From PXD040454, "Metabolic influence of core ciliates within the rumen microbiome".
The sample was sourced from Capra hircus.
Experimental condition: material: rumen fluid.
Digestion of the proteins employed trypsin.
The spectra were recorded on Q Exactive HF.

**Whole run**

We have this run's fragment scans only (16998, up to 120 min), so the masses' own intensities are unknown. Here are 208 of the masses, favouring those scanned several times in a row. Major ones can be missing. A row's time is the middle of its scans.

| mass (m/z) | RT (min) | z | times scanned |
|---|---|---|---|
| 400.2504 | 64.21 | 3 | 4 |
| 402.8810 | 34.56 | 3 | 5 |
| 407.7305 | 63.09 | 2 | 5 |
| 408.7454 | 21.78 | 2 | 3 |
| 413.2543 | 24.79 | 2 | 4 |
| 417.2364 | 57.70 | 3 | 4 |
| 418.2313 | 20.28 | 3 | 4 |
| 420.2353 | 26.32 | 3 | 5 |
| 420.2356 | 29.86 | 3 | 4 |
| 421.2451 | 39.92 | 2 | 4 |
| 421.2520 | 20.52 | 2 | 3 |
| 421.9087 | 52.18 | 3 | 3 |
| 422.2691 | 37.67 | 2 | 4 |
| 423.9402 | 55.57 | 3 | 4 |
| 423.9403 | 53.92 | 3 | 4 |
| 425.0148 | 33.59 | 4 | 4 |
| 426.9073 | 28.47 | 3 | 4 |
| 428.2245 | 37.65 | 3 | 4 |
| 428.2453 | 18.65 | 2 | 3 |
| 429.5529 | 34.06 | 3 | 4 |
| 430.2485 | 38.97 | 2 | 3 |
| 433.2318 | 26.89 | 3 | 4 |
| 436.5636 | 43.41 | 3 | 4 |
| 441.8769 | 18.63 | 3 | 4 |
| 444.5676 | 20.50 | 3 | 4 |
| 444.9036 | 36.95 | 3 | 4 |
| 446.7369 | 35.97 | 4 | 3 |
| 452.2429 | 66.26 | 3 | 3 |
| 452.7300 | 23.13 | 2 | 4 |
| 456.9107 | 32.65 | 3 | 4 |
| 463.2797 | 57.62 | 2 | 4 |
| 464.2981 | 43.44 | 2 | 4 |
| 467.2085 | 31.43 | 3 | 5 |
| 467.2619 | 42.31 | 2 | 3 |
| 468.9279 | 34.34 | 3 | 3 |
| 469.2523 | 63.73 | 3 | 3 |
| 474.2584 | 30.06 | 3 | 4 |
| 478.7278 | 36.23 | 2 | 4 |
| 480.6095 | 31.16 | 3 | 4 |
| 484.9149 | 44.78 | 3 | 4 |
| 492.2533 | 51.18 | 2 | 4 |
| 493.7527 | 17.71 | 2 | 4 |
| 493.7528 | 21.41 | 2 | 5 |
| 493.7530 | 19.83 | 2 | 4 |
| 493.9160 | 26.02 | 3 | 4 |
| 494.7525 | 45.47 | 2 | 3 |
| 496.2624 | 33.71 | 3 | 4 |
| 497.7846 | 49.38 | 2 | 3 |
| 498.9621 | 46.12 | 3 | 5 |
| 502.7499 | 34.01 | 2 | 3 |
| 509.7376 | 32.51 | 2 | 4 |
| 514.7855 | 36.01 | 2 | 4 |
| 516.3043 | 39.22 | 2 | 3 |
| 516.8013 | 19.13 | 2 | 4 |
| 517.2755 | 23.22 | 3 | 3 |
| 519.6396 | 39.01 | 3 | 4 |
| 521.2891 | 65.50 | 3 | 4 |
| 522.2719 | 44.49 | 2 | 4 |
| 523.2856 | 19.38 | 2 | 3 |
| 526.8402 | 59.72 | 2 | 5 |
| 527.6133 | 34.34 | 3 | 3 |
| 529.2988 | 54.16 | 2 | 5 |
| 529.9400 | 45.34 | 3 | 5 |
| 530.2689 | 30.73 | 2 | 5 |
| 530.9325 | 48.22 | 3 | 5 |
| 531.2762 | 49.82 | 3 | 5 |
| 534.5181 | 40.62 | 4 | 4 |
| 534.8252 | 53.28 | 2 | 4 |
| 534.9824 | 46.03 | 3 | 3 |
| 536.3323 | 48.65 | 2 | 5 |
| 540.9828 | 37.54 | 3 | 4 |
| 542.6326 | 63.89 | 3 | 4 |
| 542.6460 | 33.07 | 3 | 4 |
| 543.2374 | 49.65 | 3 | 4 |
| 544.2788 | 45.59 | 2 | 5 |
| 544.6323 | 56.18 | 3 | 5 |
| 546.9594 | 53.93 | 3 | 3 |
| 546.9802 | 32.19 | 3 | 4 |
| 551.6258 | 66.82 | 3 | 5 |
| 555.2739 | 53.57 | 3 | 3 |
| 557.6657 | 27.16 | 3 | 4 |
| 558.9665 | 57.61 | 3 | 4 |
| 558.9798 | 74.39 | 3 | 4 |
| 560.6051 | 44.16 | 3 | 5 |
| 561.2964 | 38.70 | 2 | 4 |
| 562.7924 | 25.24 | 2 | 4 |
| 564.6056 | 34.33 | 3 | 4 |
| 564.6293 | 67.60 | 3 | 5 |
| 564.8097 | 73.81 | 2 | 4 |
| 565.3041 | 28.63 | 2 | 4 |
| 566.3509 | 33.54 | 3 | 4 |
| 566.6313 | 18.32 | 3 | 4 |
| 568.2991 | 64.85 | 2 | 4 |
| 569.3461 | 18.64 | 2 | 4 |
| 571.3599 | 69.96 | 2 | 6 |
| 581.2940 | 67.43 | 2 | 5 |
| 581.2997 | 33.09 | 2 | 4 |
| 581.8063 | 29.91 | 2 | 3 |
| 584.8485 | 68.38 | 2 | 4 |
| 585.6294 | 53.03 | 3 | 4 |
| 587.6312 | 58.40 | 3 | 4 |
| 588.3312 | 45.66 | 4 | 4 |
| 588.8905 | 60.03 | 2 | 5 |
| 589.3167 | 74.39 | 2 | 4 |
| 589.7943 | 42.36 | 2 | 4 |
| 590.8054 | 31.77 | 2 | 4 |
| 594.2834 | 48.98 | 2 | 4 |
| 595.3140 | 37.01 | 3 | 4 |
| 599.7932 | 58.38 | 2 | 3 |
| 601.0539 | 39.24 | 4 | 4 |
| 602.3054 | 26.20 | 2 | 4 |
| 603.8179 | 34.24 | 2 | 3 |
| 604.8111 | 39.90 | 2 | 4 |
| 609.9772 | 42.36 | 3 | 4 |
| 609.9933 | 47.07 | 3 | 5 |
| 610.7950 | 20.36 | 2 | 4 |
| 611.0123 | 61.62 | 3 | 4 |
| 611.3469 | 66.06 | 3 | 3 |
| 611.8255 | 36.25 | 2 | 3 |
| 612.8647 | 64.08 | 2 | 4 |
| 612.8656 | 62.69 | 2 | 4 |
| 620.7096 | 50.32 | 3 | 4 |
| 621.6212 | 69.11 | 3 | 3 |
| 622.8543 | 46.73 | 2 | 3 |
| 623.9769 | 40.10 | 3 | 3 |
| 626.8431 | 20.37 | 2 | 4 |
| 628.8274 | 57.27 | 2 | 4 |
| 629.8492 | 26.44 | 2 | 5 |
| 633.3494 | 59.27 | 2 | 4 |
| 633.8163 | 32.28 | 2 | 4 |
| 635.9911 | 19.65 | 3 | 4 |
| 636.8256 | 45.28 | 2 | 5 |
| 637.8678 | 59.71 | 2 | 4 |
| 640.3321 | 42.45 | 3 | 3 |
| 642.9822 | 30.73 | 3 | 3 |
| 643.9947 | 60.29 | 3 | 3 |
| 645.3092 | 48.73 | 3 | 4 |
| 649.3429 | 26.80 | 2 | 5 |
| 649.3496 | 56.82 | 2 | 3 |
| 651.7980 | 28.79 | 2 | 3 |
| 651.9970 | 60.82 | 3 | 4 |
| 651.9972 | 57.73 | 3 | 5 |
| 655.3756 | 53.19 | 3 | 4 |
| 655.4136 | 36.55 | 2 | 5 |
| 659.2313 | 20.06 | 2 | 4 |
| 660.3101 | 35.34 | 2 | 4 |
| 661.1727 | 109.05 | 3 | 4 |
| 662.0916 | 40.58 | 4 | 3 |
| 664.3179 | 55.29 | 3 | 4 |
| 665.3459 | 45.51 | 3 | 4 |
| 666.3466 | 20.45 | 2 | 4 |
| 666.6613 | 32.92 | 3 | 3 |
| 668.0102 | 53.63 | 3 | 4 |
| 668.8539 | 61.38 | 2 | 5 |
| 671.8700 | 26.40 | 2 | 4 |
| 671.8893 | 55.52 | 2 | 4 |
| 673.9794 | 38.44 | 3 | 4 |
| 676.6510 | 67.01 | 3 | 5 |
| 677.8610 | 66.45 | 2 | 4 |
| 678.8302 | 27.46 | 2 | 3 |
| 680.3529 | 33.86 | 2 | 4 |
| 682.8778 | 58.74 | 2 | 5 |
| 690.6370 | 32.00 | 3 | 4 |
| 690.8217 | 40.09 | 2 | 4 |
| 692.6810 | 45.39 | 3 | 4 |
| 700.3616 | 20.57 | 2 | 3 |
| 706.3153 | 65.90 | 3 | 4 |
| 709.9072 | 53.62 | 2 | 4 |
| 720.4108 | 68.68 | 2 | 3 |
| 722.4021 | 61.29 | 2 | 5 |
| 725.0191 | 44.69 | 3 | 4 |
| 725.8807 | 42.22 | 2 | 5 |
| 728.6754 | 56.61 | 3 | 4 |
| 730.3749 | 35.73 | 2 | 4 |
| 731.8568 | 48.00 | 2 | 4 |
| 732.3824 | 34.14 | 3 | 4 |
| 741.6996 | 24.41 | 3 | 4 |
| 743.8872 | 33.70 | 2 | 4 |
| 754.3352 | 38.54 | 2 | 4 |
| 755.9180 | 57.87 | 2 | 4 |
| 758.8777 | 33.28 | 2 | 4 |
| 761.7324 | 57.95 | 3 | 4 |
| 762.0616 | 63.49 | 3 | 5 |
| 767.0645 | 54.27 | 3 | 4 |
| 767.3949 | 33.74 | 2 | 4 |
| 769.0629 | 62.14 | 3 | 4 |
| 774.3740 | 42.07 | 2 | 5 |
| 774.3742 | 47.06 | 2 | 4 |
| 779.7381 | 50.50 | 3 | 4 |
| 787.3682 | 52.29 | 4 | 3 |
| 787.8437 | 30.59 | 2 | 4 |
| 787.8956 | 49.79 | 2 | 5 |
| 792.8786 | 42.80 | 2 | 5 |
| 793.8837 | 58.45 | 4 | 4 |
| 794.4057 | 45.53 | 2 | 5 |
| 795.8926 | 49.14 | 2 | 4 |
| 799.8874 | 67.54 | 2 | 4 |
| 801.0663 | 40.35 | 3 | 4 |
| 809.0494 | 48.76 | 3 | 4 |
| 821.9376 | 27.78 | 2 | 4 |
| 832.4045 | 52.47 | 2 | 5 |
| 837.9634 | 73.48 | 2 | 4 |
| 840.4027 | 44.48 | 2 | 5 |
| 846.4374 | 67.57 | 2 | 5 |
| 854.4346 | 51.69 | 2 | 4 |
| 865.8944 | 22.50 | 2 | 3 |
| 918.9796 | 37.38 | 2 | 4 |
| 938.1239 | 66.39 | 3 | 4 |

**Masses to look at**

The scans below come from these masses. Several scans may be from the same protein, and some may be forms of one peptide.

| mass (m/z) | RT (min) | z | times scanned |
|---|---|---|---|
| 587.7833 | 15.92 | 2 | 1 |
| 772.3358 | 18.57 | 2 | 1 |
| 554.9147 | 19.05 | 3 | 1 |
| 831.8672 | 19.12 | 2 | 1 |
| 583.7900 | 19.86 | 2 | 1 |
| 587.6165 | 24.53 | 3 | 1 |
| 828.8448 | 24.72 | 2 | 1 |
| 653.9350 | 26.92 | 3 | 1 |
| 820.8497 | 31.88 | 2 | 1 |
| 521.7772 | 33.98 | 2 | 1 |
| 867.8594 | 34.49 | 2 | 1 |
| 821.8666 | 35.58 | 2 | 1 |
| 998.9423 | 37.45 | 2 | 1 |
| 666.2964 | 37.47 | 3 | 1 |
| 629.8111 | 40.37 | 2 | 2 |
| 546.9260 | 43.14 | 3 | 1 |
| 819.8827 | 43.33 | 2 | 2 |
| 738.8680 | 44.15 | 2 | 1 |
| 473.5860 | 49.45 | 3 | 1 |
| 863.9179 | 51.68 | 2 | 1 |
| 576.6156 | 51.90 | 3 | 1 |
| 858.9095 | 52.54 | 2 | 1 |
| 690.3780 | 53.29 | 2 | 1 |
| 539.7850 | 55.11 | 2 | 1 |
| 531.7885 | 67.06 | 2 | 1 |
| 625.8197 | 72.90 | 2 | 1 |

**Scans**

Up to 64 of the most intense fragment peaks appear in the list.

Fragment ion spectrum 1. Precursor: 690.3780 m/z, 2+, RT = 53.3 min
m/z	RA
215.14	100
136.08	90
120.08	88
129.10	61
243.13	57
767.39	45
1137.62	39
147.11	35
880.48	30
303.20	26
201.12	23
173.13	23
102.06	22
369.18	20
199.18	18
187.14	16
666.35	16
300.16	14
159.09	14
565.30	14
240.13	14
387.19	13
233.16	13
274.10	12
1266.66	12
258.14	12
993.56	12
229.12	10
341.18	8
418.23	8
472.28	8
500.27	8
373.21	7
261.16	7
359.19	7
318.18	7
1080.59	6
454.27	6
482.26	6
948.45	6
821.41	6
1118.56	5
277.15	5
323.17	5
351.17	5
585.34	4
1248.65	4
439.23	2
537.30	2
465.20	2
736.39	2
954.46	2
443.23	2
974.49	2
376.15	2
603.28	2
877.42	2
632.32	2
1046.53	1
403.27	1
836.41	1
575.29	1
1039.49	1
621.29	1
Annotated peaks:
* 102.06 = imm(E)
* 120.08 = imm(F)
* 129.10 = y1-H2O+
* 147.11 = y1+
* 173.13 = SL-CO internal
* 201.12 = SL internal
* 215.14 = a2+
* 240.13 = GSL-H2O internal
* 243.13 = b2+
* 258.14 = GSL internal
* 274.10 = EGS internal
* 300.16 = b3+
* 303.20 = y3+
* 359.19 = a4+
* 369.18 = b4-H2O+
* 387.19 = b4+
* 418.23 = y4+
* 465.20 = TTFD internal
* 472.28 = a5+
* 482.26 = b5-H2O+
* 500.27 = b5+
* 565.30 = y5+
* 666.35 = y6+
* 767.39 = y7+
* 880.48 = y8+
* 993.56 = y9+
* 1080.59 = y10+
* 1137.62 = y11+
* 1248.65 = y12-H2O+
* 1266.66 = y12+
Suggested sequence: IEGSLITTFDGVK 99%

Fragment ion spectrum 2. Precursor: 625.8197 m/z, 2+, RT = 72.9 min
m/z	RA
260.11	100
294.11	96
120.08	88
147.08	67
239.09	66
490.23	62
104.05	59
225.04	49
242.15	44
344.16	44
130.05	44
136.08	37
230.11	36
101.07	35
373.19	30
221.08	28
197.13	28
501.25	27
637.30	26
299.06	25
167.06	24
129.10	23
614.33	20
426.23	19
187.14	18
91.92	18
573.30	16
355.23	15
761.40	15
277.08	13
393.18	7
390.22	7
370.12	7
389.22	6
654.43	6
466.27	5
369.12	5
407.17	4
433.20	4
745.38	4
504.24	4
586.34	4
Annotated peaks:
* 101.07 = imm(Q)
* 104.05 = imm(M)
* 120.08 = imm(F)
* 130.05 = y1-NH3+
* 147.08 = y1+
* 197.13 = PV internal
* 230.11 = y2-CH4SO+
* 242.15 = QI internal
* 260.11 = b2+
* 277.08 = y2-NH3+
* 294.11 = y2+
* 344.16 = PVM(+15.99) internal
* 355.23 = IQI internal
* 373.19 = b3+
* 389.22 = QIF internal
* 393.18 = y3+
* 426.23 = y4-CH4SO+
* 490.23 = y4+
* 501.25 = b4+
* 573.30 = y5-CH4SO+
* 586.34 = a5+
* 614.33 = b5+
* 637.30 = y5+
* 761.40 = b6+
Suggested sequence: MQIQIFPVM(+15.99)Q 99%

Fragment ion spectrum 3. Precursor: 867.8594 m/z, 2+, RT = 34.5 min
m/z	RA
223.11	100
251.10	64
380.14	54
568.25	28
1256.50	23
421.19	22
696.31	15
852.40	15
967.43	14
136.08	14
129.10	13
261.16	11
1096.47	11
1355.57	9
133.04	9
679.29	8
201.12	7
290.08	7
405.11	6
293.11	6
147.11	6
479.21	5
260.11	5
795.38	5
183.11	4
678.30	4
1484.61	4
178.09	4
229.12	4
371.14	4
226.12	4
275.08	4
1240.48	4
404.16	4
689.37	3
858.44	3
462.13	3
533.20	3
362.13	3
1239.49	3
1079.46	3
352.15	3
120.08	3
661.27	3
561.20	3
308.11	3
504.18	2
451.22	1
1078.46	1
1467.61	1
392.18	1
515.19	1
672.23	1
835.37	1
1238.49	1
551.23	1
Annotated peaks:
* 120.08 = imm(F)
* 129.10 = y1-H2O+
* 133.04 = imm(C(cam))
* 136.08 = imm(Y)
* 147.11 = y1+
* 201.12 = EV-CO internal
* 223.11 = a2+
* 229.12 = EV internal
* 251.10 = b2+
* 260.11 = VC(+57.02) internal
* 261.16 = y2+
* 275.08 = C(+57.02)N internal
* 290.08 = C(+57.02)E internal
* 293.11 = YE internal
* 308.11 = FC(+57.02) internal
* 352.15 = a3+
* 362.13 = b3-H2O+
* 380.14 = b3+
* 392.18 = YEV internal
* 404.16 = y3-NH3+
* 405.11 = C(+57.02)ED internal
* 421.19 = y3+
* 451.22 = a4+
* 462.13 = C(+57.02)EDG internal
* 479.21 = b4+
* 504.18 = VC(+57.02)ED internal
* 551.23 = y4-NH3+
* 568.25 = y4+
* 679.29 = y5-NH3+
* 696.31 = y5+
* 795.38 = y6+
* 835.37 = y7-NH3+
* 852.40 = y7+
* 967.43 = y8+
* 1078.46 = y9-H2O+
* 1096.47 = y9+
* 1238.49 = y10-H2O+
* 1239.49 = y10-NH3+
* 1240.48 = y10-NH3+ M+1
* 1256.50 = y10+
* 1355.57 = y11+
* 1484.61 = y12+
Suggested sequence: SYEVC(+57.02)EDGVQFC(+57.02)NK 99%

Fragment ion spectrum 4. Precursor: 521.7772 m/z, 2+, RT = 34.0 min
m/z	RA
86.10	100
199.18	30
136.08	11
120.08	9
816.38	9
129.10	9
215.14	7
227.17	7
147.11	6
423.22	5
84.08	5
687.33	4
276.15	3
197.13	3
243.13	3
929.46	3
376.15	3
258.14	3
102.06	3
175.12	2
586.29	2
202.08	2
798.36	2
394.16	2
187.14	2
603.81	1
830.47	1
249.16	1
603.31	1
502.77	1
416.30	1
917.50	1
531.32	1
Annotated peaks:
* 84.08 = imm(K-NH3)
* 86.10 = imm(L/I)
* 102.06 = imm(E)
* 120.08 = imm(F)
* 129.10 = y1-H2O+
* 136.08 = imm(Y)
* 147.11 = y1+
* 199.18 = a2+
* 215.14 = IE-CO internal
* 227.17 = b2+
* 243.13 = IE internal
* 258.14 = y2-H2O+
* 276.15 = y2+
* 376.15 = ETY-H2O internal
* 394.16 = ETY internal
* 423.22 = y3+
* 586.29 = y4+
* 687.33 = y5+
* 798.36 = y6-H2O+
* 816.38 = y6+
* 929.46 = y7+
Suggested sequence: IIETYFEK 98%

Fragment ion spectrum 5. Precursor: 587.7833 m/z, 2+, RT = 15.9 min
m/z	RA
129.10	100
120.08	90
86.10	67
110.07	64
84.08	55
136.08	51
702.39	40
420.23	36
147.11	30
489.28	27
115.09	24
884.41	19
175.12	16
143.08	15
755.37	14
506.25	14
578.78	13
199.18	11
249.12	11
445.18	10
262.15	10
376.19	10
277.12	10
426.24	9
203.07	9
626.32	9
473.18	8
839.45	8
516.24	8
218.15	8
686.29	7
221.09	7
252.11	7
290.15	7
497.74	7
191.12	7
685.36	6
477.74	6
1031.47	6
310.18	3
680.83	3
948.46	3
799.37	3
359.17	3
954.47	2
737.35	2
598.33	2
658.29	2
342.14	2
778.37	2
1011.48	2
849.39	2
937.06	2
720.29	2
Annotated peaks:
* 86.10 = imm(L/I)
* 110.07 = imm(H)
* 136.08 = imm(Y)
* 175.12 = y1+
* 221.09 = b2+
* 252.11 = HN internal
* 262.15 = y2+
* 359.17 = y3-NH3+
* 376.19 = y3+
* 420.23 = y7++
* 445.18 = a4+
* 473.18 = b4+
* 477.74 = y8++
* 489.28 = y4+
* 497.74 = y9-NH3++
* 506.25 = y9++
* 578.78 = precursor-H2O++
* 658.29 = a6+
* 685.36 = y6-NH3+
* 686.29 = b6+
* 702.39 = y6+
* 799.37 = b7+
* 839.45 = y7+
* 954.47 = y8+
Suggested sequence: YGDHNVLNSR 99%

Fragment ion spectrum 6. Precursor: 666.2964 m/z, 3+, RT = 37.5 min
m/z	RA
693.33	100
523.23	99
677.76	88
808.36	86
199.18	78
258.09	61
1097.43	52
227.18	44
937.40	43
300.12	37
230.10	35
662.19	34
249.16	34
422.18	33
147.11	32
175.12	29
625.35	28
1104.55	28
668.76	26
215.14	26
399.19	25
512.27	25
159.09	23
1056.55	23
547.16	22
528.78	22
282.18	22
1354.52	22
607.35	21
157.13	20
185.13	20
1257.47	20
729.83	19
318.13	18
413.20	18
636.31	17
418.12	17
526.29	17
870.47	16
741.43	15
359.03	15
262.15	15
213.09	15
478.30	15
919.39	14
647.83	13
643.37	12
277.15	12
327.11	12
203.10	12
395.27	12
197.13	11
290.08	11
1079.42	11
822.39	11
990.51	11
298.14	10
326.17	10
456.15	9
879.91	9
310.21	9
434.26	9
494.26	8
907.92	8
Annotated peaks:
* 175.12 = y1+
* 197.13 = VP internal
* 199.18 = a2+
* 215.14 = LT internal
* 227.18 = b2+
* 230.10 = PC(+57.02)-CO internal
* 258.09 = PC(+57.02) internal
* 262.15 = y2+
* 290.08 = C(+57.02)E internal
* 300.12 = TES-H2O internal
* 310.21 = b3-H2O+
* 318.13 = TES internal
* 413.20 = ESVP internal
* 418.12 = PC(+57.02)C(+57.02) internal
* 422.18 = y3+
* 523.23 = y4+
* 526.29 = b5-H2O+
* 547.16 = PC(+57.02)C(+57.02)E internal
* 625.35 = b6-H2O+
* 636.31 = y5+
* 643.37 = b6+
* 662.19 = PC(+57.02)C(+57.02)ED internal
* 668.76 = y11-H2O++
* 677.76 = y11++
* 693.33 = y6+
* 808.36 = y7+
* 919.39 = y8-H2O+
* 937.40 = y8+
* 1079.42 = y9-H2O+
* 1097.43 = y9+
* 1257.47 = y10+
* 1354.52 = y11+
Suggested sequence: ILTESVPC(+57.02)C(+57.02)EDGLTC(+57.02)SR 99%
Probably co-isolated: YLWEAHVSSLK (2+), giving y1+ 147.11, b2+ 277.15, y4+ 434.26, y7+ 741.43, y8+ 870.47, y9+ 1056.55

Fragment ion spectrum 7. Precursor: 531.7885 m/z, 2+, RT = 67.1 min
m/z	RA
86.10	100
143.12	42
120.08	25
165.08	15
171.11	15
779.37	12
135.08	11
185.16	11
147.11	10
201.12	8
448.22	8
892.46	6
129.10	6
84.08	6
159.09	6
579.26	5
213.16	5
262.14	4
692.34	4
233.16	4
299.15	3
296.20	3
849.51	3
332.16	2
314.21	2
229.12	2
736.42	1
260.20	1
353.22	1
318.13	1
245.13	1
Annotated peaks:
* 84.08 = imm(K-NH3)
* 86.10 = imm(L/I)
* 129.10 = y1-H2O+
* 143.12 = a2+
* 147.11 = y1+
* 159.09 = imm(W)
* 171.11 = b2+
* 201.12 = LS internal
* 245.13 = LM internal
* 262.14 = y2+
* 296.20 = ILS-H2O internal
* 314.21 = ILS internal
* 318.13 = MW internal
* 332.16 = SLM internal
* 353.22 = b4-H2O+
* 448.22 = y3+
* 579.26 = y4+
* 692.34 = y5+
* 779.37 = y6+
* 892.46 = y7+
Suggested sequence: GILSLMWDK 99%

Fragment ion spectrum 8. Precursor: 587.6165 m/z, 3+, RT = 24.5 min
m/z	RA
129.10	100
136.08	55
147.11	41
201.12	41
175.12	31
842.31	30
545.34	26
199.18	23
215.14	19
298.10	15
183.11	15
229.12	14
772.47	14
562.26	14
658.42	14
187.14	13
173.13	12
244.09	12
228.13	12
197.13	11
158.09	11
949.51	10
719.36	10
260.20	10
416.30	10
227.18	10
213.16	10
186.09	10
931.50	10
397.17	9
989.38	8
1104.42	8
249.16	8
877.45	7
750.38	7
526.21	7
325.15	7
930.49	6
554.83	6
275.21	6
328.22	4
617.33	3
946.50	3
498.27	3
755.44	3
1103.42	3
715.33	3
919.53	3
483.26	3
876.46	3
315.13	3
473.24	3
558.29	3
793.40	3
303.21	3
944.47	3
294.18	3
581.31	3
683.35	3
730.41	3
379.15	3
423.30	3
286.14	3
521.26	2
Annotated peaks:
* 158.09 = y1-NH3+
* 175.12 = y1+
* 298.10 = b2+
* 303.21 = y2+
* 379.15 = b3-H2O+
* 397.17 = b3+
* 416.30 = y3+
* 526.21 = b4+
* 545.34 = y4+
* 658.42 = y5+
* 755.44 = y6-NH3+
* 772.47 = y6+
* 842.31 = b8+
* 919.53 = y7+
* 989.38 = b9+
* 1103.42 = b10+
Suggested sequence: HC(+57.02)VESGGDFNIEIKR 99%

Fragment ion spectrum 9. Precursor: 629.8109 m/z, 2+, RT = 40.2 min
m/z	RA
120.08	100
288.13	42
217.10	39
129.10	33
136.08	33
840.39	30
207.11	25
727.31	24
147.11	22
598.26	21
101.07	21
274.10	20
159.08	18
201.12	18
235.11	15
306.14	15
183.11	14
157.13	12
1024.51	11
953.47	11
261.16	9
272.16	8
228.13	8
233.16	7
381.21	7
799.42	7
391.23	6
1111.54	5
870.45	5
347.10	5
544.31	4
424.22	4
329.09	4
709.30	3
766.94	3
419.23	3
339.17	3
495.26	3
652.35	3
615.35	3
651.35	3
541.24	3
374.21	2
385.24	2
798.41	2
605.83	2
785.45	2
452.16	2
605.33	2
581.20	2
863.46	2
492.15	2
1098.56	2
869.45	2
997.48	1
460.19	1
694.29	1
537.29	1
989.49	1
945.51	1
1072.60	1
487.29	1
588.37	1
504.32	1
Annotated peaks:
* 120.08 = imm(F)
* 129.10 = y1-H2O+
* 136.08 = imm(Y)
* 147.11 = y1+
* 159.08 = SA internal
* 201.12 = y2-NH3+
* 207.11 = a2+
* 217.10 = b2-H2O+
* 235.11 = b2+
* 272.16 = SAL internal
* 288.13 = b3-H2O+
* 306.14 = b3+
* 329.09 = EGC(+57.02)-H2O internal
* 347.10 = EGC(+57.02) internal
* 381.21 = y3+
* 385.24 = SALL internal
* 391.23 = a4+
* 419.23 = b4+
* 452.16 = GC(+57.02)YA internal
* 460.19 = LEGC(+57.02) internal
* 541.24 = y4+
* 598.26 = y5+
* 709.30 = y6-H2O+
* 727.31 = y6+
* 840.39 = y7+
* 953.47 = y8+
* 1024.51 = y9+
* 1111.54 = y10+
Suggested sequence: FSALLEGC(+57.02)YAK 99%

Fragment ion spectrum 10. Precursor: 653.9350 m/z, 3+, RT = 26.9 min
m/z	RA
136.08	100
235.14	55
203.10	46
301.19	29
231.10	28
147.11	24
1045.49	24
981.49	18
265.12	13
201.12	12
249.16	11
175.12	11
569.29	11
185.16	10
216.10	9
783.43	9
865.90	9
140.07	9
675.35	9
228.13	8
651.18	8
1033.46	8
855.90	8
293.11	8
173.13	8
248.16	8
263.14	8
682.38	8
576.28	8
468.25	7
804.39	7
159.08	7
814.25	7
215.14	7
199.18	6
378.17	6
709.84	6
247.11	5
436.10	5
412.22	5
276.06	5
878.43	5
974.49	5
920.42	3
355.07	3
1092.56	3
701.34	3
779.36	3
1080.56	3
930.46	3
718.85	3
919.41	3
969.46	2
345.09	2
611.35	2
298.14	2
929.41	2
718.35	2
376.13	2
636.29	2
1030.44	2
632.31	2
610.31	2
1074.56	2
Annotated peaks:
* 136.08 = imm(Y)
* 147.11 = y1+
* 216.10 = b2+
* 301.19 = y3+
* 376.13 = b3+
* 412.22 = y4-NH3+
* 436.10 = C(+57.02)DC(+57.02) internal
* 576.28 = y5+
* 611.35 = y6-CH4SO+
* 651.18 = b5+
* 675.35 = y6+
* 804.39 = y7+
* 814.25 = b6+
* 919.41 = y8+
* 969.46 = y9-CH4SO+
* 1033.46 = y9+
Suggested sequence: SQC(+57.02)DC(+57.02)YINDEVM(+15.99)QPGK 99%

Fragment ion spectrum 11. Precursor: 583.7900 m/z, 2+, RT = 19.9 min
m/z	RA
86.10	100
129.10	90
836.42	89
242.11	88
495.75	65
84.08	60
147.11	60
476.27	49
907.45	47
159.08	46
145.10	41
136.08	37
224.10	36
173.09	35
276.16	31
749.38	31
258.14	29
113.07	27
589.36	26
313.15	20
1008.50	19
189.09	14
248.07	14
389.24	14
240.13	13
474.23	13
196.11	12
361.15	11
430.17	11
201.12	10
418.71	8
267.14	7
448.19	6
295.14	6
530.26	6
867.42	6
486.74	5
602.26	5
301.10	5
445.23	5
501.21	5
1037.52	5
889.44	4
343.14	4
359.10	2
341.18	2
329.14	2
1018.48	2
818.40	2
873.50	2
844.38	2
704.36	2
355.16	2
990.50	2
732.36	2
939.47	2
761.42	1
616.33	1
Annotated peaks:
* 84.08 = imm(K-NH3)
* 86.10 = imm(L/I)
* 129.10 = y1-H2O+
* 145.10 = TA-CO internal
* 147.11 = y1+
* 159.08 = b2+
* 173.09 = TA internal
* 189.09 = ST internal
* 201.12 = IS internal
* 242.11 = b3-H2O+
* 248.07 = SC(+57.02) internal
* 258.14 = y2-H2O+
* 276.16 = y2+
* 313.15 = b4-H2O+
* 343.14 = SC(+57.02)I-H2O internal
* 361.15 = SC(+57.02)I internal
* 389.24 = y3+
* 418.71 = y7++
* 445.23 = y8-H2O++
* 448.19 = SC(+57.02)IS internal
* 476.27 = y4+
* 495.75 = y9-H2O++
* 589.36 = y5+
* 732.36 = y6-NH3+
* 749.38 = y6+
* 818.40 = y7-H2O+
* 836.42 = y7+
* 889.44 = y8-H2O+
* 907.45 = y8+
* 990.50 = y9-H2O+
* 1008.50 = y9+
Suggested sequence: ASTASC(+57.02)ISIEK 99%

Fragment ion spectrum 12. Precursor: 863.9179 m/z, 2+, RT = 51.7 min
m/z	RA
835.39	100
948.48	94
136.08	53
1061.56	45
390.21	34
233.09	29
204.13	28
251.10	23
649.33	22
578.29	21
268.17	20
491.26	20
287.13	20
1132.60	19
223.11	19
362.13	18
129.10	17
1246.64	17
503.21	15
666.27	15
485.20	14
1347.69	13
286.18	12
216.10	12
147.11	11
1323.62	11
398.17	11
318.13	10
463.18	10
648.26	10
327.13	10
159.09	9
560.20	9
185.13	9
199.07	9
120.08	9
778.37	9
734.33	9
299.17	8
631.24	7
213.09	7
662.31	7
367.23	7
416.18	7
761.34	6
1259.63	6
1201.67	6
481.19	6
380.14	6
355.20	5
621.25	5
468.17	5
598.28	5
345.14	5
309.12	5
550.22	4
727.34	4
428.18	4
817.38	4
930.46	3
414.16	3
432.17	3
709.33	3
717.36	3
Annotated peaks:
* 129.10 = y1-H2O+
* 136.08 = imm(Y)
* 147.11 = y1+
* 159.09 = imm(W)
* 185.13 = AI internal
* 204.13 = y2+
* 216.10 = TN internal
* 223.11 = a2+
* 233.09 = b2-H2O+
* 251.10 = b2+
* 287.13 = TNA internal
* 299.17 = NAI internal
* 318.13 = SET internal
* 327.13 = ETN-H2O internal
* 345.14 = ETN internal
* 362.13 = b3-H2O+
* 380.14 = b3+
* 390.21 = y3+
* 416.18 = ETNA internal
* 432.17 = SETN internal
* 463.18 = b4-H2O+
* 481.19 = b4+
* 491.26 = y4+
* 578.29 = y5+
* 648.26 = b6-H2O+
* 649.33 = y6+
* 666.27 = b6+
* 761.34 = b7-H2O+
* 778.37 = y7+
* 817.38 = y8-H2O+
* 835.39 = y8+
* 930.46 = y9-H2O+
* 948.48 = y9+
* 1061.56 = y10+
* 1132.60 = y11+
* 1246.64 = y12+
* 1347.69 = y13+
Suggested sequence: YSETNAIIGEASTWGK 99%

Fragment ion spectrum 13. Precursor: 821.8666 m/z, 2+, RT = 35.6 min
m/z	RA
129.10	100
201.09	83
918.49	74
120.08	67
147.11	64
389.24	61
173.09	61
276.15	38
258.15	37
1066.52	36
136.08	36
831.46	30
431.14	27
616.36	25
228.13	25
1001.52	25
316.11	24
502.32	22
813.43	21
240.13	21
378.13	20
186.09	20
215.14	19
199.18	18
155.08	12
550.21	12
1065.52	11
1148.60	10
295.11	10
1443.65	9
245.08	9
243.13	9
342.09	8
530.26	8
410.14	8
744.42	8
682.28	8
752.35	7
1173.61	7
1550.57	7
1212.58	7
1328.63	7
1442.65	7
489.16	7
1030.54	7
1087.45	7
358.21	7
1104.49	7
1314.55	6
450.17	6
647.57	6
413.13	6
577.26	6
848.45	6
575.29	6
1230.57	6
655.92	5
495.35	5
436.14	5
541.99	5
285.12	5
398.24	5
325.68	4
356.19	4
Annotated peaks:
* 120.08 = imm(F)
* 129.10 = y1-H2O+
* 147.11 = y1+
* 173.09 = a2+
* 201.09 = b2+
* 215.14 = LE-CO internal
* 228.13 = NI internal
* 243.13 = LE internal
* 245.08 = ED internal
* 258.15 = y2-H2O+
* 276.15 = y2+
* 295.11 = FM(+15.99) internal
* 316.11 = b3+
* 356.19 = QNI internal
* 378.13 = DDF internal
* 389.24 = y3+
* 410.14 = DFM(+15.99) internal
* 413.13 = b4-H2O+
* 431.14 = b4+
* 502.32 = y4+
* 616.36 = y5+
* 744.42 = y6+
* 831.46 = y7+
* 918.49 = y8+
* 1001.52 = y9-CH4SO+
* 1065.52 = y9+
* 1212.58 = y10+
* 1442.65 = y12+
* 1443.65 = y12+ M+1
Suggested sequence: AEDDFM(+15.99)SSQNILEK 99%

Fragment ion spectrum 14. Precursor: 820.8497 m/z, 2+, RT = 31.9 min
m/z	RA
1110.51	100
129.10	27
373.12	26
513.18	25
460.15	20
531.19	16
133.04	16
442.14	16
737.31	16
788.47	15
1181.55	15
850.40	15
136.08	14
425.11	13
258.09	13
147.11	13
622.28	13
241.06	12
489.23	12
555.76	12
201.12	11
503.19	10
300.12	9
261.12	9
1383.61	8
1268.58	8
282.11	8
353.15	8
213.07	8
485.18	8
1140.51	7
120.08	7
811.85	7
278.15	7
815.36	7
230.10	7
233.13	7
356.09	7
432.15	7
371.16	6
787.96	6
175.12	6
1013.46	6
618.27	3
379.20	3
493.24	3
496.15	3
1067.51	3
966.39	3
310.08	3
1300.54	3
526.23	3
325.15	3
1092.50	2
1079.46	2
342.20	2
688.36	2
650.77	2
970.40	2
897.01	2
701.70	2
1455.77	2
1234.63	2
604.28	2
Annotated peaks:
* 129.10 = y1-H2O+
* 133.04 = a1+
* 136.08 = imm(Y)
* 147.11 = y1+
* 230.10 = a2+
* 258.09 = b2+
* 261.12 = y2-NH3+
* 278.15 = y2+
* 282.11 = PDS-H2O internal
* 300.12 = PDS internal
* 371.16 = PDSA internal
* 373.12 = b3+
* 379.20 = y3+
* 432.15 = a4+
* 442.14 = b4-H2O+
* 460.15 = b4+
* 489.23 = PYLD internal
* 493.24 = y4+
* 503.19 = a5+
* 513.18 = b5-H2O+
* 531.19 = b5+
* 555.76 = y9++
* 604.28 = y5-H2O+
* 618.27 = PYLDE internal
* 622.28 = y5+
* 737.31 = y6+
* 811.85 = precursor-H2O++
* 850.40 = y7+
* 1013.46 = y8+
* 1092.50 = y9-H2O+
* 1110.51 = y9+
* 1181.55 = y10+
* 1268.58 = y11+
* 1383.61 = y12+
Suggested sequence: C(+57.02)PDSAPYLDENTMK 99%

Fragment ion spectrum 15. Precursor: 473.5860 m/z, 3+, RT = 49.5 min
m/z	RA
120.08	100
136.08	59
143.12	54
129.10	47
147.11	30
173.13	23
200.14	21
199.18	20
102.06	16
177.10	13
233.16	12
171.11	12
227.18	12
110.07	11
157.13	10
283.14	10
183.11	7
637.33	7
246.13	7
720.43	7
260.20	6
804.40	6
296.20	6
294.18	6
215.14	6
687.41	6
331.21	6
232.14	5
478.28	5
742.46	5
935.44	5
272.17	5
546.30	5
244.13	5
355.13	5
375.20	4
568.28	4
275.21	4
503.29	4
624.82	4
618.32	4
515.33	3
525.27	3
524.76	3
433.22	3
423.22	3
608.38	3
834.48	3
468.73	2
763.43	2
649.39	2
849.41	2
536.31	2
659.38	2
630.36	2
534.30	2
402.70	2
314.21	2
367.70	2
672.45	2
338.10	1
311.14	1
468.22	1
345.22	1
Relative to scan 7, the neutral mass is about 356.17 Da heavier. The peaks in common include scan 7's b2+ and y1+. Shifted by that mass: that scan's y2+ to 618.32 (y5+ here), y3+ to 804.40 (y6+ here), y4+ to 935.44 (y7+ here).
Annotated peaks:
* 129.10 = y1-H2O+
* 143.12 = a2+
* 147.11 = y1+
* 171.11 = b2+
* 244.13 = y2-NH3+
* 296.20 = ILS-H2O internal
* 314.21 = ILS internal
* 375.20 = y3+
* 402.70 = y6++
* 468.22 = y7++
* 503.29 = y4+
* 524.76 = y8++
* 525.27 = y8++ M+1
* 568.28 = y9++
* 618.32 = y5+
* 624.82 = y10++
* 804.40 = y6+
* 935.44 = y7+
Suggested sequence: GILSLMWDKNNK 99%

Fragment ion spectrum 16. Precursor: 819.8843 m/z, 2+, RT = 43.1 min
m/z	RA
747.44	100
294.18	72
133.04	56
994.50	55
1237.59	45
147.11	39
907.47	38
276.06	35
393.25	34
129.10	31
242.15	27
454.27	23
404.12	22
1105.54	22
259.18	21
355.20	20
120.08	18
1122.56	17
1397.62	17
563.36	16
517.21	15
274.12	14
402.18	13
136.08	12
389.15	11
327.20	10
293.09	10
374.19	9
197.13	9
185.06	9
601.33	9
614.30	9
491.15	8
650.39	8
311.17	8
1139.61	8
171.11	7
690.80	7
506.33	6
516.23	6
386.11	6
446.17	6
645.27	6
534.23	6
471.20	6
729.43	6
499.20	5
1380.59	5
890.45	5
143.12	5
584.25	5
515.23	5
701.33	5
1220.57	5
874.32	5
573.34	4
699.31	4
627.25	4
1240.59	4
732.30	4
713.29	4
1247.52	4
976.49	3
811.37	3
Annotated peaks:
* 120.08 = imm(F)
* 129.10 = y1-H2O+
* 133.04 = imm(C(cam))
* 143.12 = GL-CO internal
* 147.11 = y1+
* 171.11 = GL internal
* 242.15 = b3+
* 274.12 = LC(+57.02) internal
* 276.06 = C(+57.02)D internal
* 294.18 = y2+
* 355.20 = PSGL internal
* 374.19 = a4+
* 389.15 = LC(+57.02)D internal
* 393.25 = y3+
* 402.18 = b4+
* 404.12 = C(+57.02)DQ internal
* 446.17 = GLC(+57.02)D internal
* 454.27 = PSGLV internal
* 491.15 = C(+57.02)DQS internal
* 499.20 = b5-H2O+
* 506.33 = y4+
* 517.21 = b5+
* 563.36 = y5+
* 601.33 = PSGLVF internal
* 627.25 = b6-H2O+
* 645.27 = b6+
* 650.39 = y6+
* 690.80 = y12-NH3++
* 699.31 = y12++
* 729.43 = y7-H2O+
* 732.30 = b7+
* 747.44 = y7+
* 811.37 = precursor-NH3++
* 874.32 = b8-H2O+
* 890.45 = y8-NH3+
* 907.47 = y8+
* 976.49 = y9-H2O+
* 994.50 = y9+
* 1105.54 = y10-NH3+
* 1122.56 = y10+
* 1220.57 = y11-NH3+
* 1237.59 = y11+
* 1380.59 = y12-NH3+
* 1397.62 = y12+
Suggested sequence: AGLC(+57.02)DQSC(+57.02)PSGLVFK 99%

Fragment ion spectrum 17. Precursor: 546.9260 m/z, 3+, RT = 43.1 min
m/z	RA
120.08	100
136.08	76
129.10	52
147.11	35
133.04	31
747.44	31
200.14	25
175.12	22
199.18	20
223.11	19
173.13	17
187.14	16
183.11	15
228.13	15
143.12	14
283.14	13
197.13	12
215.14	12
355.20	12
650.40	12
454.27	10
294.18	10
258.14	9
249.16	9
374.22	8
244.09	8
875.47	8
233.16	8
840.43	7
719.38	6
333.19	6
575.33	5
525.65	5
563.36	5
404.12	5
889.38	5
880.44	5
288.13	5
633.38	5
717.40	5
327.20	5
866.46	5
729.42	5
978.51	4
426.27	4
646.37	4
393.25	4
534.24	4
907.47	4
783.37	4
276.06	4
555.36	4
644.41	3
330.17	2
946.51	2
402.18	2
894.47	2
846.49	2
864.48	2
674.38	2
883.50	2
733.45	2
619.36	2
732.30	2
The same neutral mass as scan 16, in a different charge state and at about the same time. Recurring here: that scan's b4+, b7+, y1+, y2+, y3+, y5+, y7+ and y8+.
Annotated peaks:
* 120.08 = imm(F)
* 129.10 = y1-H2O+
* 133.04 = imm(C(cam))
* 147.11 = y1+
* 197.13 = y3++
* 258.14 = SGL internal
* 294.18 = y2+
* 355.20 = PSGL internal
* 374.22 = y7++
* 393.25 = y3+
* 402.18 = b4+
* 404.12 = C(+57.02)DQ internal
* 454.27 = PSGLV internal
* 563.36 = y5+
* 729.42 = y7-H2O+
* 732.30 = b7+
* 747.44 = y7+
* 907.47 = y8+
Suggested sequence: AGLC(+57.02)DQSC(+57.02)PSGLVFK 99%

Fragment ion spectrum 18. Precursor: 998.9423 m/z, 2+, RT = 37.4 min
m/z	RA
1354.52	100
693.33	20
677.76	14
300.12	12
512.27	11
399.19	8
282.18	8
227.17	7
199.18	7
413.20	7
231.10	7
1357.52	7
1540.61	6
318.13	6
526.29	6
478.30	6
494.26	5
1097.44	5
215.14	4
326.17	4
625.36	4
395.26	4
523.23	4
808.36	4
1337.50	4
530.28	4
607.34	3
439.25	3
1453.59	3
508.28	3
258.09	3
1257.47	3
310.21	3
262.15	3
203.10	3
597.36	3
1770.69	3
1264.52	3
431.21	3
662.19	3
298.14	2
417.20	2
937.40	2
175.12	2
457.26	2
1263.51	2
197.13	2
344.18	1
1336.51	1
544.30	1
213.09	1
The same neutral mass as scan 6, in a different charge state and at about the same time. Shared peaks include scan 6's y4+, y6+, y7+, y8+, y9+, y10+, y11+ and y11++.
Annotated peaks:
* 175.12 = y1+
* 197.13 = VP internal
* 199.18 = a2+
* 203.10 = TE-CO internal
* 213.09 = TE-H2O internal
* 215.14 = LT internal
* 227.17 = b2+
* 231.10 = TE internal
* 258.09 = PC(+57.02) internal
* 262.15 = y2+
* 300.12 = TES-H2O internal
* 310.21 = b3-H2O+
* 318.13 = TES internal
* 326.17 = LTE-H2O internal
* 344.18 = LTE internal
* 413.20 = ESVP internal
* 417.20 = TESV internal
* 431.21 = LTES internal
* 439.25 = b4-H2O+
* 457.26 = b4+
* 523.23 = y4+
* 526.29 = b5-H2O+
* 544.30 = b5+
* 625.36 = b6-H2O+
* 662.19 = PC(+57.02)C(+57.02)ED internal
* 677.76 = y11++
* 693.33 = y6+
* 808.36 = y7+
* 937.40 = y8+
* 1097.44 = y9+
* 1257.47 = y10+
* 1336.51 = y11-H2O+
* 1337.50 = y11-NH3+
* 1354.52 = y11+
* 1453.59 = y12+
* 1540.61 = y13+
* 1770.69 = y15+
Suggested sequence: ILTESVPC(+57.02)C(+57.02)EDGLTC(+57.02)SR 99%

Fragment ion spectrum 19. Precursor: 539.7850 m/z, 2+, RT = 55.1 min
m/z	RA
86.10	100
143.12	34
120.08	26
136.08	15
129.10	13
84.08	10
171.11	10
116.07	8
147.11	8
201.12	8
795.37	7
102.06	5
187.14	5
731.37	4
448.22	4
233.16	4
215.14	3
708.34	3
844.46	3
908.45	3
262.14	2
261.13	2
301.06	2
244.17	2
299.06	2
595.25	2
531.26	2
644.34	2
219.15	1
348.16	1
Against scan 7, the neutral mass is about 15.99 Da heavier. Recurring here: that scan's b2+, y1+, y2+ and y3+. Moved by the same mass: that scan's y4+ to 595.25, y5+ to 708.34, y6+ to 795.37, y7+ to 908.45.
Annotated peaks:
* 84.08 = imm(K-NH3)
* 86.10 = imm(L/I)
* 129.10 = y1-H2O+
* 143.12 = a2+
* 147.11 = y1+
* 171.11 = b2+
* 201.12 = LS internal
* 261.13 = LM(+15.99) internal
* 262.14 = y2+
* 348.16 = SLM(+15.99) internal
* 448.22 = y3+
* 531.26 = y4-CH4SO+
* 595.25 = y4+
* 644.34 = y5-CH4SO+
* 708.34 = y5+
* 731.37 = y6-CH4SO+
* 795.37 = y6+
* 844.46 = y7-CH4SO+
* 908.45 = y7+
Suggested sequence: GILSLM(+15.99)WDK 99%

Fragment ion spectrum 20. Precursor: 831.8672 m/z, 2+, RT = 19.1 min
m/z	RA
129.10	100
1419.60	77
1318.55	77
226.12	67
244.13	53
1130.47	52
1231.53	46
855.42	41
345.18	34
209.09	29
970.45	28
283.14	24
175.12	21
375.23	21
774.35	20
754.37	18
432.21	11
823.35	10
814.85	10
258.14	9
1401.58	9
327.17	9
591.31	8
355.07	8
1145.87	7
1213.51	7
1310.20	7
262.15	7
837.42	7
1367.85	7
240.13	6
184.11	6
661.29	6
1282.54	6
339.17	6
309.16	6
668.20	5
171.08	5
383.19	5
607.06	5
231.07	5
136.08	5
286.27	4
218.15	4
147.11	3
Annotated peaks:
* 136.08 = imm(Y)
* 175.12 = y1+
* 226.12 = b2-H2O+
* 244.13 = b2+
* 262.15 = y2+
* 327.17 = b3-H2O+
* 345.18 = b3+
* 375.23 = y3+
* 432.21 = b4+
* 591.31 = y5+
* 754.37 = y6+
* 774.35 = y13++
* 823.35 = precursor-NH3++
* 837.42 = y7-H2O+
* 855.42 = y7+
* 970.45 = y8+
* 1130.47 = y9+
* 1213.51 = y10-H2O+
* 1231.53 = y10+
* 1318.55 = y11+
* 1401.58 = b12+
* 1419.60 = y12+
Suggested sequence: DKTSTC(+57.02)DTYSELSR 99%

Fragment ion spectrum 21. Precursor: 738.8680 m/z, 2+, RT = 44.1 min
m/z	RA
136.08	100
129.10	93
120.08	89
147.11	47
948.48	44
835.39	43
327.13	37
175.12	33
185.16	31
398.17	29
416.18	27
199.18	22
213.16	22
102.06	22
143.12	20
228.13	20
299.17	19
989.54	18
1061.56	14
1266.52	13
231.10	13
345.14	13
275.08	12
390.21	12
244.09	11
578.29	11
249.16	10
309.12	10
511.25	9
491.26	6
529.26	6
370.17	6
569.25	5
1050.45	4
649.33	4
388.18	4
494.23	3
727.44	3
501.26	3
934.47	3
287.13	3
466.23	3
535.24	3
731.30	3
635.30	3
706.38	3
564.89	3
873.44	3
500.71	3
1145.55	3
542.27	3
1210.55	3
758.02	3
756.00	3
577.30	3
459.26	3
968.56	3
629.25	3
Relative to scan 12, the neutral mass is about 250.10 Da lighter. Recurring here: scan 12's y1+, y3+, y4+, y5+, y6+, y8+, y9+ and y10+. Moved by the same mass: scan 12's b4+ to 231.10 (b2+ here), b6+ to 416.18 (b4+ here).
Annotated peaks:
* 102.06 = a1+
* 129.10 = y1-H2O+
* 147.11 = y1+
* 231.10 = b2+
* 287.13 = TNA internal
* 299.17 = NAI internal
* 327.13 = b3-H2O+
* 345.14 = b3+
* 388.18 = a4+
* 390.21 = y3+
* 398.17 = b4-H2O+
* 416.18 = b4+
* 466.23 = y9-NH3++
* 491.26 = y4+
* 501.26 = a5+
* 511.25 = b5-H2O+
* 529.26 = b5+
* 578.29 = y5+
* 649.33 = y6+
* 835.39 = y8+
* 948.48 = y9+
* 1061.56 = y10+
Suggested sequence: ETNAIIGEASTWGK 99%

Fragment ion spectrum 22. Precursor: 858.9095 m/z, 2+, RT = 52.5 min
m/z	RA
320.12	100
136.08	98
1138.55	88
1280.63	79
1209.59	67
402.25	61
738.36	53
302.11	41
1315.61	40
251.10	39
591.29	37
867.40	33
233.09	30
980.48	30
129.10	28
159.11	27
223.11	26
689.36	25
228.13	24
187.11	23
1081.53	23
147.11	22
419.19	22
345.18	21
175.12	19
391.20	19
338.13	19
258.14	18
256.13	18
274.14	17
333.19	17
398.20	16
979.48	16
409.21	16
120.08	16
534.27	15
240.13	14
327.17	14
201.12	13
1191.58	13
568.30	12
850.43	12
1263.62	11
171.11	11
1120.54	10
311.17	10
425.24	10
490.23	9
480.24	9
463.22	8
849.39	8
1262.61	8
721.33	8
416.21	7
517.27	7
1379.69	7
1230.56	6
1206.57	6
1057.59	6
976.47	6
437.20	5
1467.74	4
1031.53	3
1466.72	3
Annotated peaks:
* 120.08 = imm(F)
* 129.10 = y1-H2O+
* 136.08 = imm(Y)
* 147.11 = y1+
* 159.11 = SV-CO internal
* 171.11 = VA internal
* 187.11 = SV internal
* 223.11 = a2+
* 233.09 = b2-H2O+
* 240.13 = SVA-H2O internal
* 251.10 = b2+
* 256.13 = SSV-H2O internal
* 258.14 = SVA internal
* 274.14 = SSV internal
* 320.12 = b3-H2O+
* 333.19 = y2+
* 338.13 = b3+
* 345.18 = SSVA internal
* 409.21 = a4+
* 419.19 = b4-H2O+
* 437.20 = b4+
* 490.23 = b5-H2O+
* 534.27 = y4+
* 591.29 = y5+
* 721.33 = y6-NH3+
* 738.36 = y6+
* 849.39 = y7-H2O+
* 850.43 = b9+
* 867.40 = y7+
* 980.48 = y8+
* 1081.53 = y9+
* 1120.54 = y10-H2O+
* 1138.55 = y10+
* 1191.58 = y11-H2O+
* 1209.59 = y11+
* 1262.61 = y12-H2O+
* 1263.62 = y12-H2O+ M+1
* 1280.63 = y12+
* 1379.69 = y13+
* 1466.72 = y14+
Suggested sequence: YSSVAAGTLEFGNSWK 90%

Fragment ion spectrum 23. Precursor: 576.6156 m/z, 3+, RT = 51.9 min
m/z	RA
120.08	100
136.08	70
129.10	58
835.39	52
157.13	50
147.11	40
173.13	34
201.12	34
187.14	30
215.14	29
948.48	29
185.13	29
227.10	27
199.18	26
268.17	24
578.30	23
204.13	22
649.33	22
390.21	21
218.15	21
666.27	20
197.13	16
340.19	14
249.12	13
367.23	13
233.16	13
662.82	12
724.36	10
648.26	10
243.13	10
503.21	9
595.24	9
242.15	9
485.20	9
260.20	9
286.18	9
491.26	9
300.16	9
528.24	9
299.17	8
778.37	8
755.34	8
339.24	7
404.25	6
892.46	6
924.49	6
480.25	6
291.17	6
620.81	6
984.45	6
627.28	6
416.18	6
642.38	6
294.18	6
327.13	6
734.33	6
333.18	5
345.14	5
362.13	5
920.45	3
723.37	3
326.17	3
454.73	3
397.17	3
Annotated peaks:
* 129.10 = y1-H2O+
* 136.08 = imm(Y)
* 147.11 = y1+
* 204.13 = y2+
* 299.17 = NAI internal
* 300.16 = IGE internal
* 327.13 = ETN-H2O internal
* 345.14 = ETN internal
* 362.13 = b3-H2O+
* 390.21 = y3+
* 416.18 = ETNA internal
* 491.26 = y4+
* 595.24 = b5+
* 648.26 = b6-H2O+
* 649.33 = y6+
* 666.27 = b6+
* 778.37 = y7+
* 835.39 = y8+
* 948.48 = y9+
Suggested sequence: YSETNAIIGEASTWGK picked at isotope +1 99%

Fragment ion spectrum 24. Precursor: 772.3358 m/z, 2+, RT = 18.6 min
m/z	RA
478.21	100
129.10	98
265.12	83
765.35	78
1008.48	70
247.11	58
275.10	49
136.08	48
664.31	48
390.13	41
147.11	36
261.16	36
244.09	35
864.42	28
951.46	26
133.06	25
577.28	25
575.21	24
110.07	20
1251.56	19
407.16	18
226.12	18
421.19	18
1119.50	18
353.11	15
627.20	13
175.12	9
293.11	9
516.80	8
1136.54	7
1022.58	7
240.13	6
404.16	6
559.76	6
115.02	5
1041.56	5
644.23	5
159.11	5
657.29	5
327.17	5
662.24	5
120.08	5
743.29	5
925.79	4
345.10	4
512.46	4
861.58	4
Annotated peaks:
* 129.10 = y1-H2O+
* 136.08 = imm(Y)
* 147.11 = y1+
* 244.09 = DQ internal
* 261.16 = y2+
* 265.12 = a2+
* 275.10 = b2-H2O+
* 293.11 = b2+
* 390.13 = b3-H2O+
* 404.16 = y3-NH3+
* 407.16 = YDQ internal
* 421.19 = y3+
* 478.21 = y4+
* 559.76 = y11-H2O++
* 575.21 = b5-H2O+
* 577.28 = y5+
* 662.24 = b6-H2O+
* 664.31 = y6+
* 765.35 = y7+
* 864.42 = y8+
* 951.46 = y9+
* 1008.48 = y10+
* 1119.50 = y11-NH3+
* 1136.54 = y11+
* 1251.56 = y12+
Suggested sequence: EYDQGSVTSVGC(+57.02)NK 99%

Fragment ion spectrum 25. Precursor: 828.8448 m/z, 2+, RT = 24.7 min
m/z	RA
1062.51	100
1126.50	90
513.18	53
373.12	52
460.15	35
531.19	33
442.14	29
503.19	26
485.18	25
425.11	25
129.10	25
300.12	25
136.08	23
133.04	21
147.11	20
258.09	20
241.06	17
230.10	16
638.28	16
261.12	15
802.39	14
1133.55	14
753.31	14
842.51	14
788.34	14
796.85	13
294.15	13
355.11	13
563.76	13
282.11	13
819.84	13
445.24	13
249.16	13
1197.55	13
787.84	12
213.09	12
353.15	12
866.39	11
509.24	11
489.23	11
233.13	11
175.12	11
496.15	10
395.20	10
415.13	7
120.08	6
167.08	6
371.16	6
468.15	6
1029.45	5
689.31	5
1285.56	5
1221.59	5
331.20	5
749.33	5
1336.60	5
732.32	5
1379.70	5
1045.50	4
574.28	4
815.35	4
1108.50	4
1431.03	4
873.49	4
Compared with scan 14, the neutral mass is about 15.99 Da heavier. Recurring here: that scan's b2+, b3+, b4+, b5+ and y1+. Shifted by that mass: scan 14's y2+ to 294.15, y3+ to 395.20, y4+ to 509.24, y5+ to 638.28, y6+ to 753.31.
Annotated peaks:
* 129.10 = y1-H2O+
* 133.04 = a1+
* 136.08 = imm(Y)
* 147.11 = y1+
* 213.09 = PD internal
* 230.10 = a2+
* 233.13 = PY-CO internal
* 258.09 = b2+
* 261.12 = PY internal
* 282.11 = PDS-H2O internal
* 294.15 = y2+
* 300.12 = PDS internal
* 331.20 = y3-CH4SO+
* 355.11 = b3-H2O+
* 371.16 = PDSA internal
* 373.12 = b3+
* 395.20 = y3+
* 442.14 = b4-H2O+
* 445.24 = y4-CH4SO+
* 460.15 = b4+
* 489.23 = PYLD internal
* 503.19 = a5+
* 509.24 = y4+
* 513.18 = b5-H2O+
* 531.19 = b5+
* 563.76 = y9++
* 574.28 = y5-CH4SO+
* 638.28 = y5+
* 689.31 = y6-CH4SO+
* 732.32 = PYLDEN internal
* 753.31 = y6+
* 796.85 = precursor-CH4SO++
* 802.39 = y7-CH4SO+
* 819.84 = precursor-H2O++
* 866.39 = y7+
* 1029.45 = y8+
* 1062.51 = y9-CH4SO+
* 1108.50 = y9-H2O+
* 1126.50 = y9+
* 1133.55 = y10-CH4SO+
* 1197.55 = y10+
Suggested sequence: C(+57.02)PDSAPYLDENTM(+15.99)K 99%

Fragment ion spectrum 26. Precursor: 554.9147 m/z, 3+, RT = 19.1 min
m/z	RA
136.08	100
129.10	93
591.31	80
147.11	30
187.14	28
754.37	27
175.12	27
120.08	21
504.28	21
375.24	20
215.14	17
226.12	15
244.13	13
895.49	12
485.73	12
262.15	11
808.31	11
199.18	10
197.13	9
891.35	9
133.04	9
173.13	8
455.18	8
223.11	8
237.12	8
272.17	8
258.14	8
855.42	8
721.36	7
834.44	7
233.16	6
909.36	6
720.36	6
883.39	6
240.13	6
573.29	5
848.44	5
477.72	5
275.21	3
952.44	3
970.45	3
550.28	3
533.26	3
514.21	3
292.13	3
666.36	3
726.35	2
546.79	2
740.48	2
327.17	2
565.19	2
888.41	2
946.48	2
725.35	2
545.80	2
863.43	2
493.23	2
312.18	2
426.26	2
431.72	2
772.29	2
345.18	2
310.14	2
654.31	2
The same neutral mass as scan 20, in a different charge state and at about the same time. Recurring here: that scan's b3+, y1+, y2+, y3+, y5+, y6+, y7+ and y8+.
Annotated peaks:
* 133.04 = imm(C(cam))
* 136.08 = imm(Y)
* 175.12 = y1+
* 226.12 = b2-H2O+
* 244.13 = b2+
* 262.15 = y2+
* 327.17 = b3-H2O+
* 345.18 = b3+
* 375.24 = y3+
* 455.18 = b8++
* 493.23 = YSEL internal
* 504.28 = y4+
* 533.26 = b5+
* 573.29 = y5-H2O+
* 591.31 = y5+
* 754.37 = y6+
* 808.31 = b7+
* 855.42 = y7+
* 891.35 = b8-H2O+
* 909.36 = b8+
* 952.44 = y8-H2O+
* 970.45 = y8+
Suggested sequence: DKTSTC(+57.02)DTYSELSR 99%

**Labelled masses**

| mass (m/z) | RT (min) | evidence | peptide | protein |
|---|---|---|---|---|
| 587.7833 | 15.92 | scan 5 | YGDHNVLNSR | VWFD domain-containing protein (A0A8C2NQE2) |
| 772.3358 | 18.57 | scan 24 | EYDQGSVTSVGC(+57.02)NK | VWFD domain-containing protein (A0A8C2NQE2) |
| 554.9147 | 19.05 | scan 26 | DKTSTC(+57.02)DTYSELSR | VWFD domain-containing protein (A0A8C2NQE2) |
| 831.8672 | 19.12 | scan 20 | DKTSTC(+57.02)DTYSELSR | VWFD domain-containing protein (A0A8C2NQE2) |
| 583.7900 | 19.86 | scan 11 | ASTASC(+57.02)ISIEK | VWFD domain-containing protein (A0A8C2NQE2) |
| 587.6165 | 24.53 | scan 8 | HC(+57.02)VESGGDFNIEIKR | VWFD domain-containing protein (A0A8C2NQE2) |
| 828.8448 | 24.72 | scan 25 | C(+57.02)PDSAPYLDENTM(+15.99)K | VWFD domain-containing protein (A0A8C2NQE2) |
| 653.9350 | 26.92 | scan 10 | SQC(+57.02)DC(+57.02)YINDEVM(+15.99)QPGK | VWFD domain-containing protein (A0A8C2NQE2) |
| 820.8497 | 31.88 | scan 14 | C(+57.02)PDSAPYLDENTMK | VWFD domain-containing protein (A0A8C2NQE2) |
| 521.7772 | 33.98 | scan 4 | IIETYFEK | VWFD domain-containing protein (A0A8C2NQE2) |
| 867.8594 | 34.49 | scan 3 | SYEVC(+57.02)EDGVQFC(+57.02)NK | VWFD domain-containing protein (A0A8C2NQE2) |
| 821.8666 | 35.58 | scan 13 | AEDDFM(+15.99)SSQNILEK | VWFD domain-containing protein (A0A8C2NQE2) |
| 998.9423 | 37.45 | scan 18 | ILTESVPC(+57.02)C(+57.02)EDGLTC(+57.02)SR | VWFD domain-containing protein (A0A8C2NQE2) |
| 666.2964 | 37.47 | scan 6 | ILTESVPC(+57.02)C(+57.02)EDGLTC(+57.02)SR | VWFD domain-containing protein (A0A8C2NQE2) |
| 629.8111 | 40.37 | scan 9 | FSALLEGC(+57.02)YAK | VWFD domain-containing protein (A0A8C2NQE2) |
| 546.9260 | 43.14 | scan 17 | AGLC(+57.02)DQSC(+57.02)PSGLVFK | VWFD domain-containing protein (A0A8C2NQE2) |
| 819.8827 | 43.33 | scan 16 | AGLC(+57.02)DQSC(+57.02)PSGLVFK | VWFD domain-containing protein (A0A8C2NQE2) |
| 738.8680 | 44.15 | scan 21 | ETNAIIGEASTWGK | VWFD domain-containing protein (A0A8C2NQE2) |
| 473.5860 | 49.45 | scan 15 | GILSLMWDKNNK | VWFD domain-containing protein (A0A8C2NQE2) |
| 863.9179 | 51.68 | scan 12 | YSETNAIIGEASTWGK | VWFD domain-containing protein (A0A8C2NQE2) |
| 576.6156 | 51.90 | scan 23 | YSETNAIIGEASTWGK picked at isotope +1 | VWFD domain-containing protein (A0A8C2NQE2) |
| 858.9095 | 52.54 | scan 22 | YSSVAAGTLEFGNSWK | VWFD domain-containing protein (A0A8C2NQE2) |
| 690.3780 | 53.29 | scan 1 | IEGSLITTFDGVK | VWFD domain-containing protein (A0A8C2NQE2) |
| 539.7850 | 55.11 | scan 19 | GILSLM(+15.99)WDK | VWFD domain-containing protein (A0A8C2NQE2) |
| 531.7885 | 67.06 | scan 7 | GILSLMWDK | VWFD domain-containing protein (A0A8C2NQE2) |
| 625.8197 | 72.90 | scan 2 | MQIQIFPVM(+15.99)Q | VWFD domain-containing protein (A0A8C2NQE2) |

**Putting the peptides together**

- Scans 1, 2, 3, 4, 5, 6, 7, 8, 9, 10, 11, 12, 13, 14, 15, 16, 17, 18, 19, 20, 21, 22, 23, 24, 25 and 26: 20 peptides of VWFD domain-containing protein (A0A8C2NQE2). These scans cover residues 20-35, 59-73, 119-128, 130-141, 187-208, 232-245, 369-381, 458-467, 491-504, 521-531, 550-564, 612-627, 669-682, 741-757, 851-866 and 999-1023 of its 1077 residues.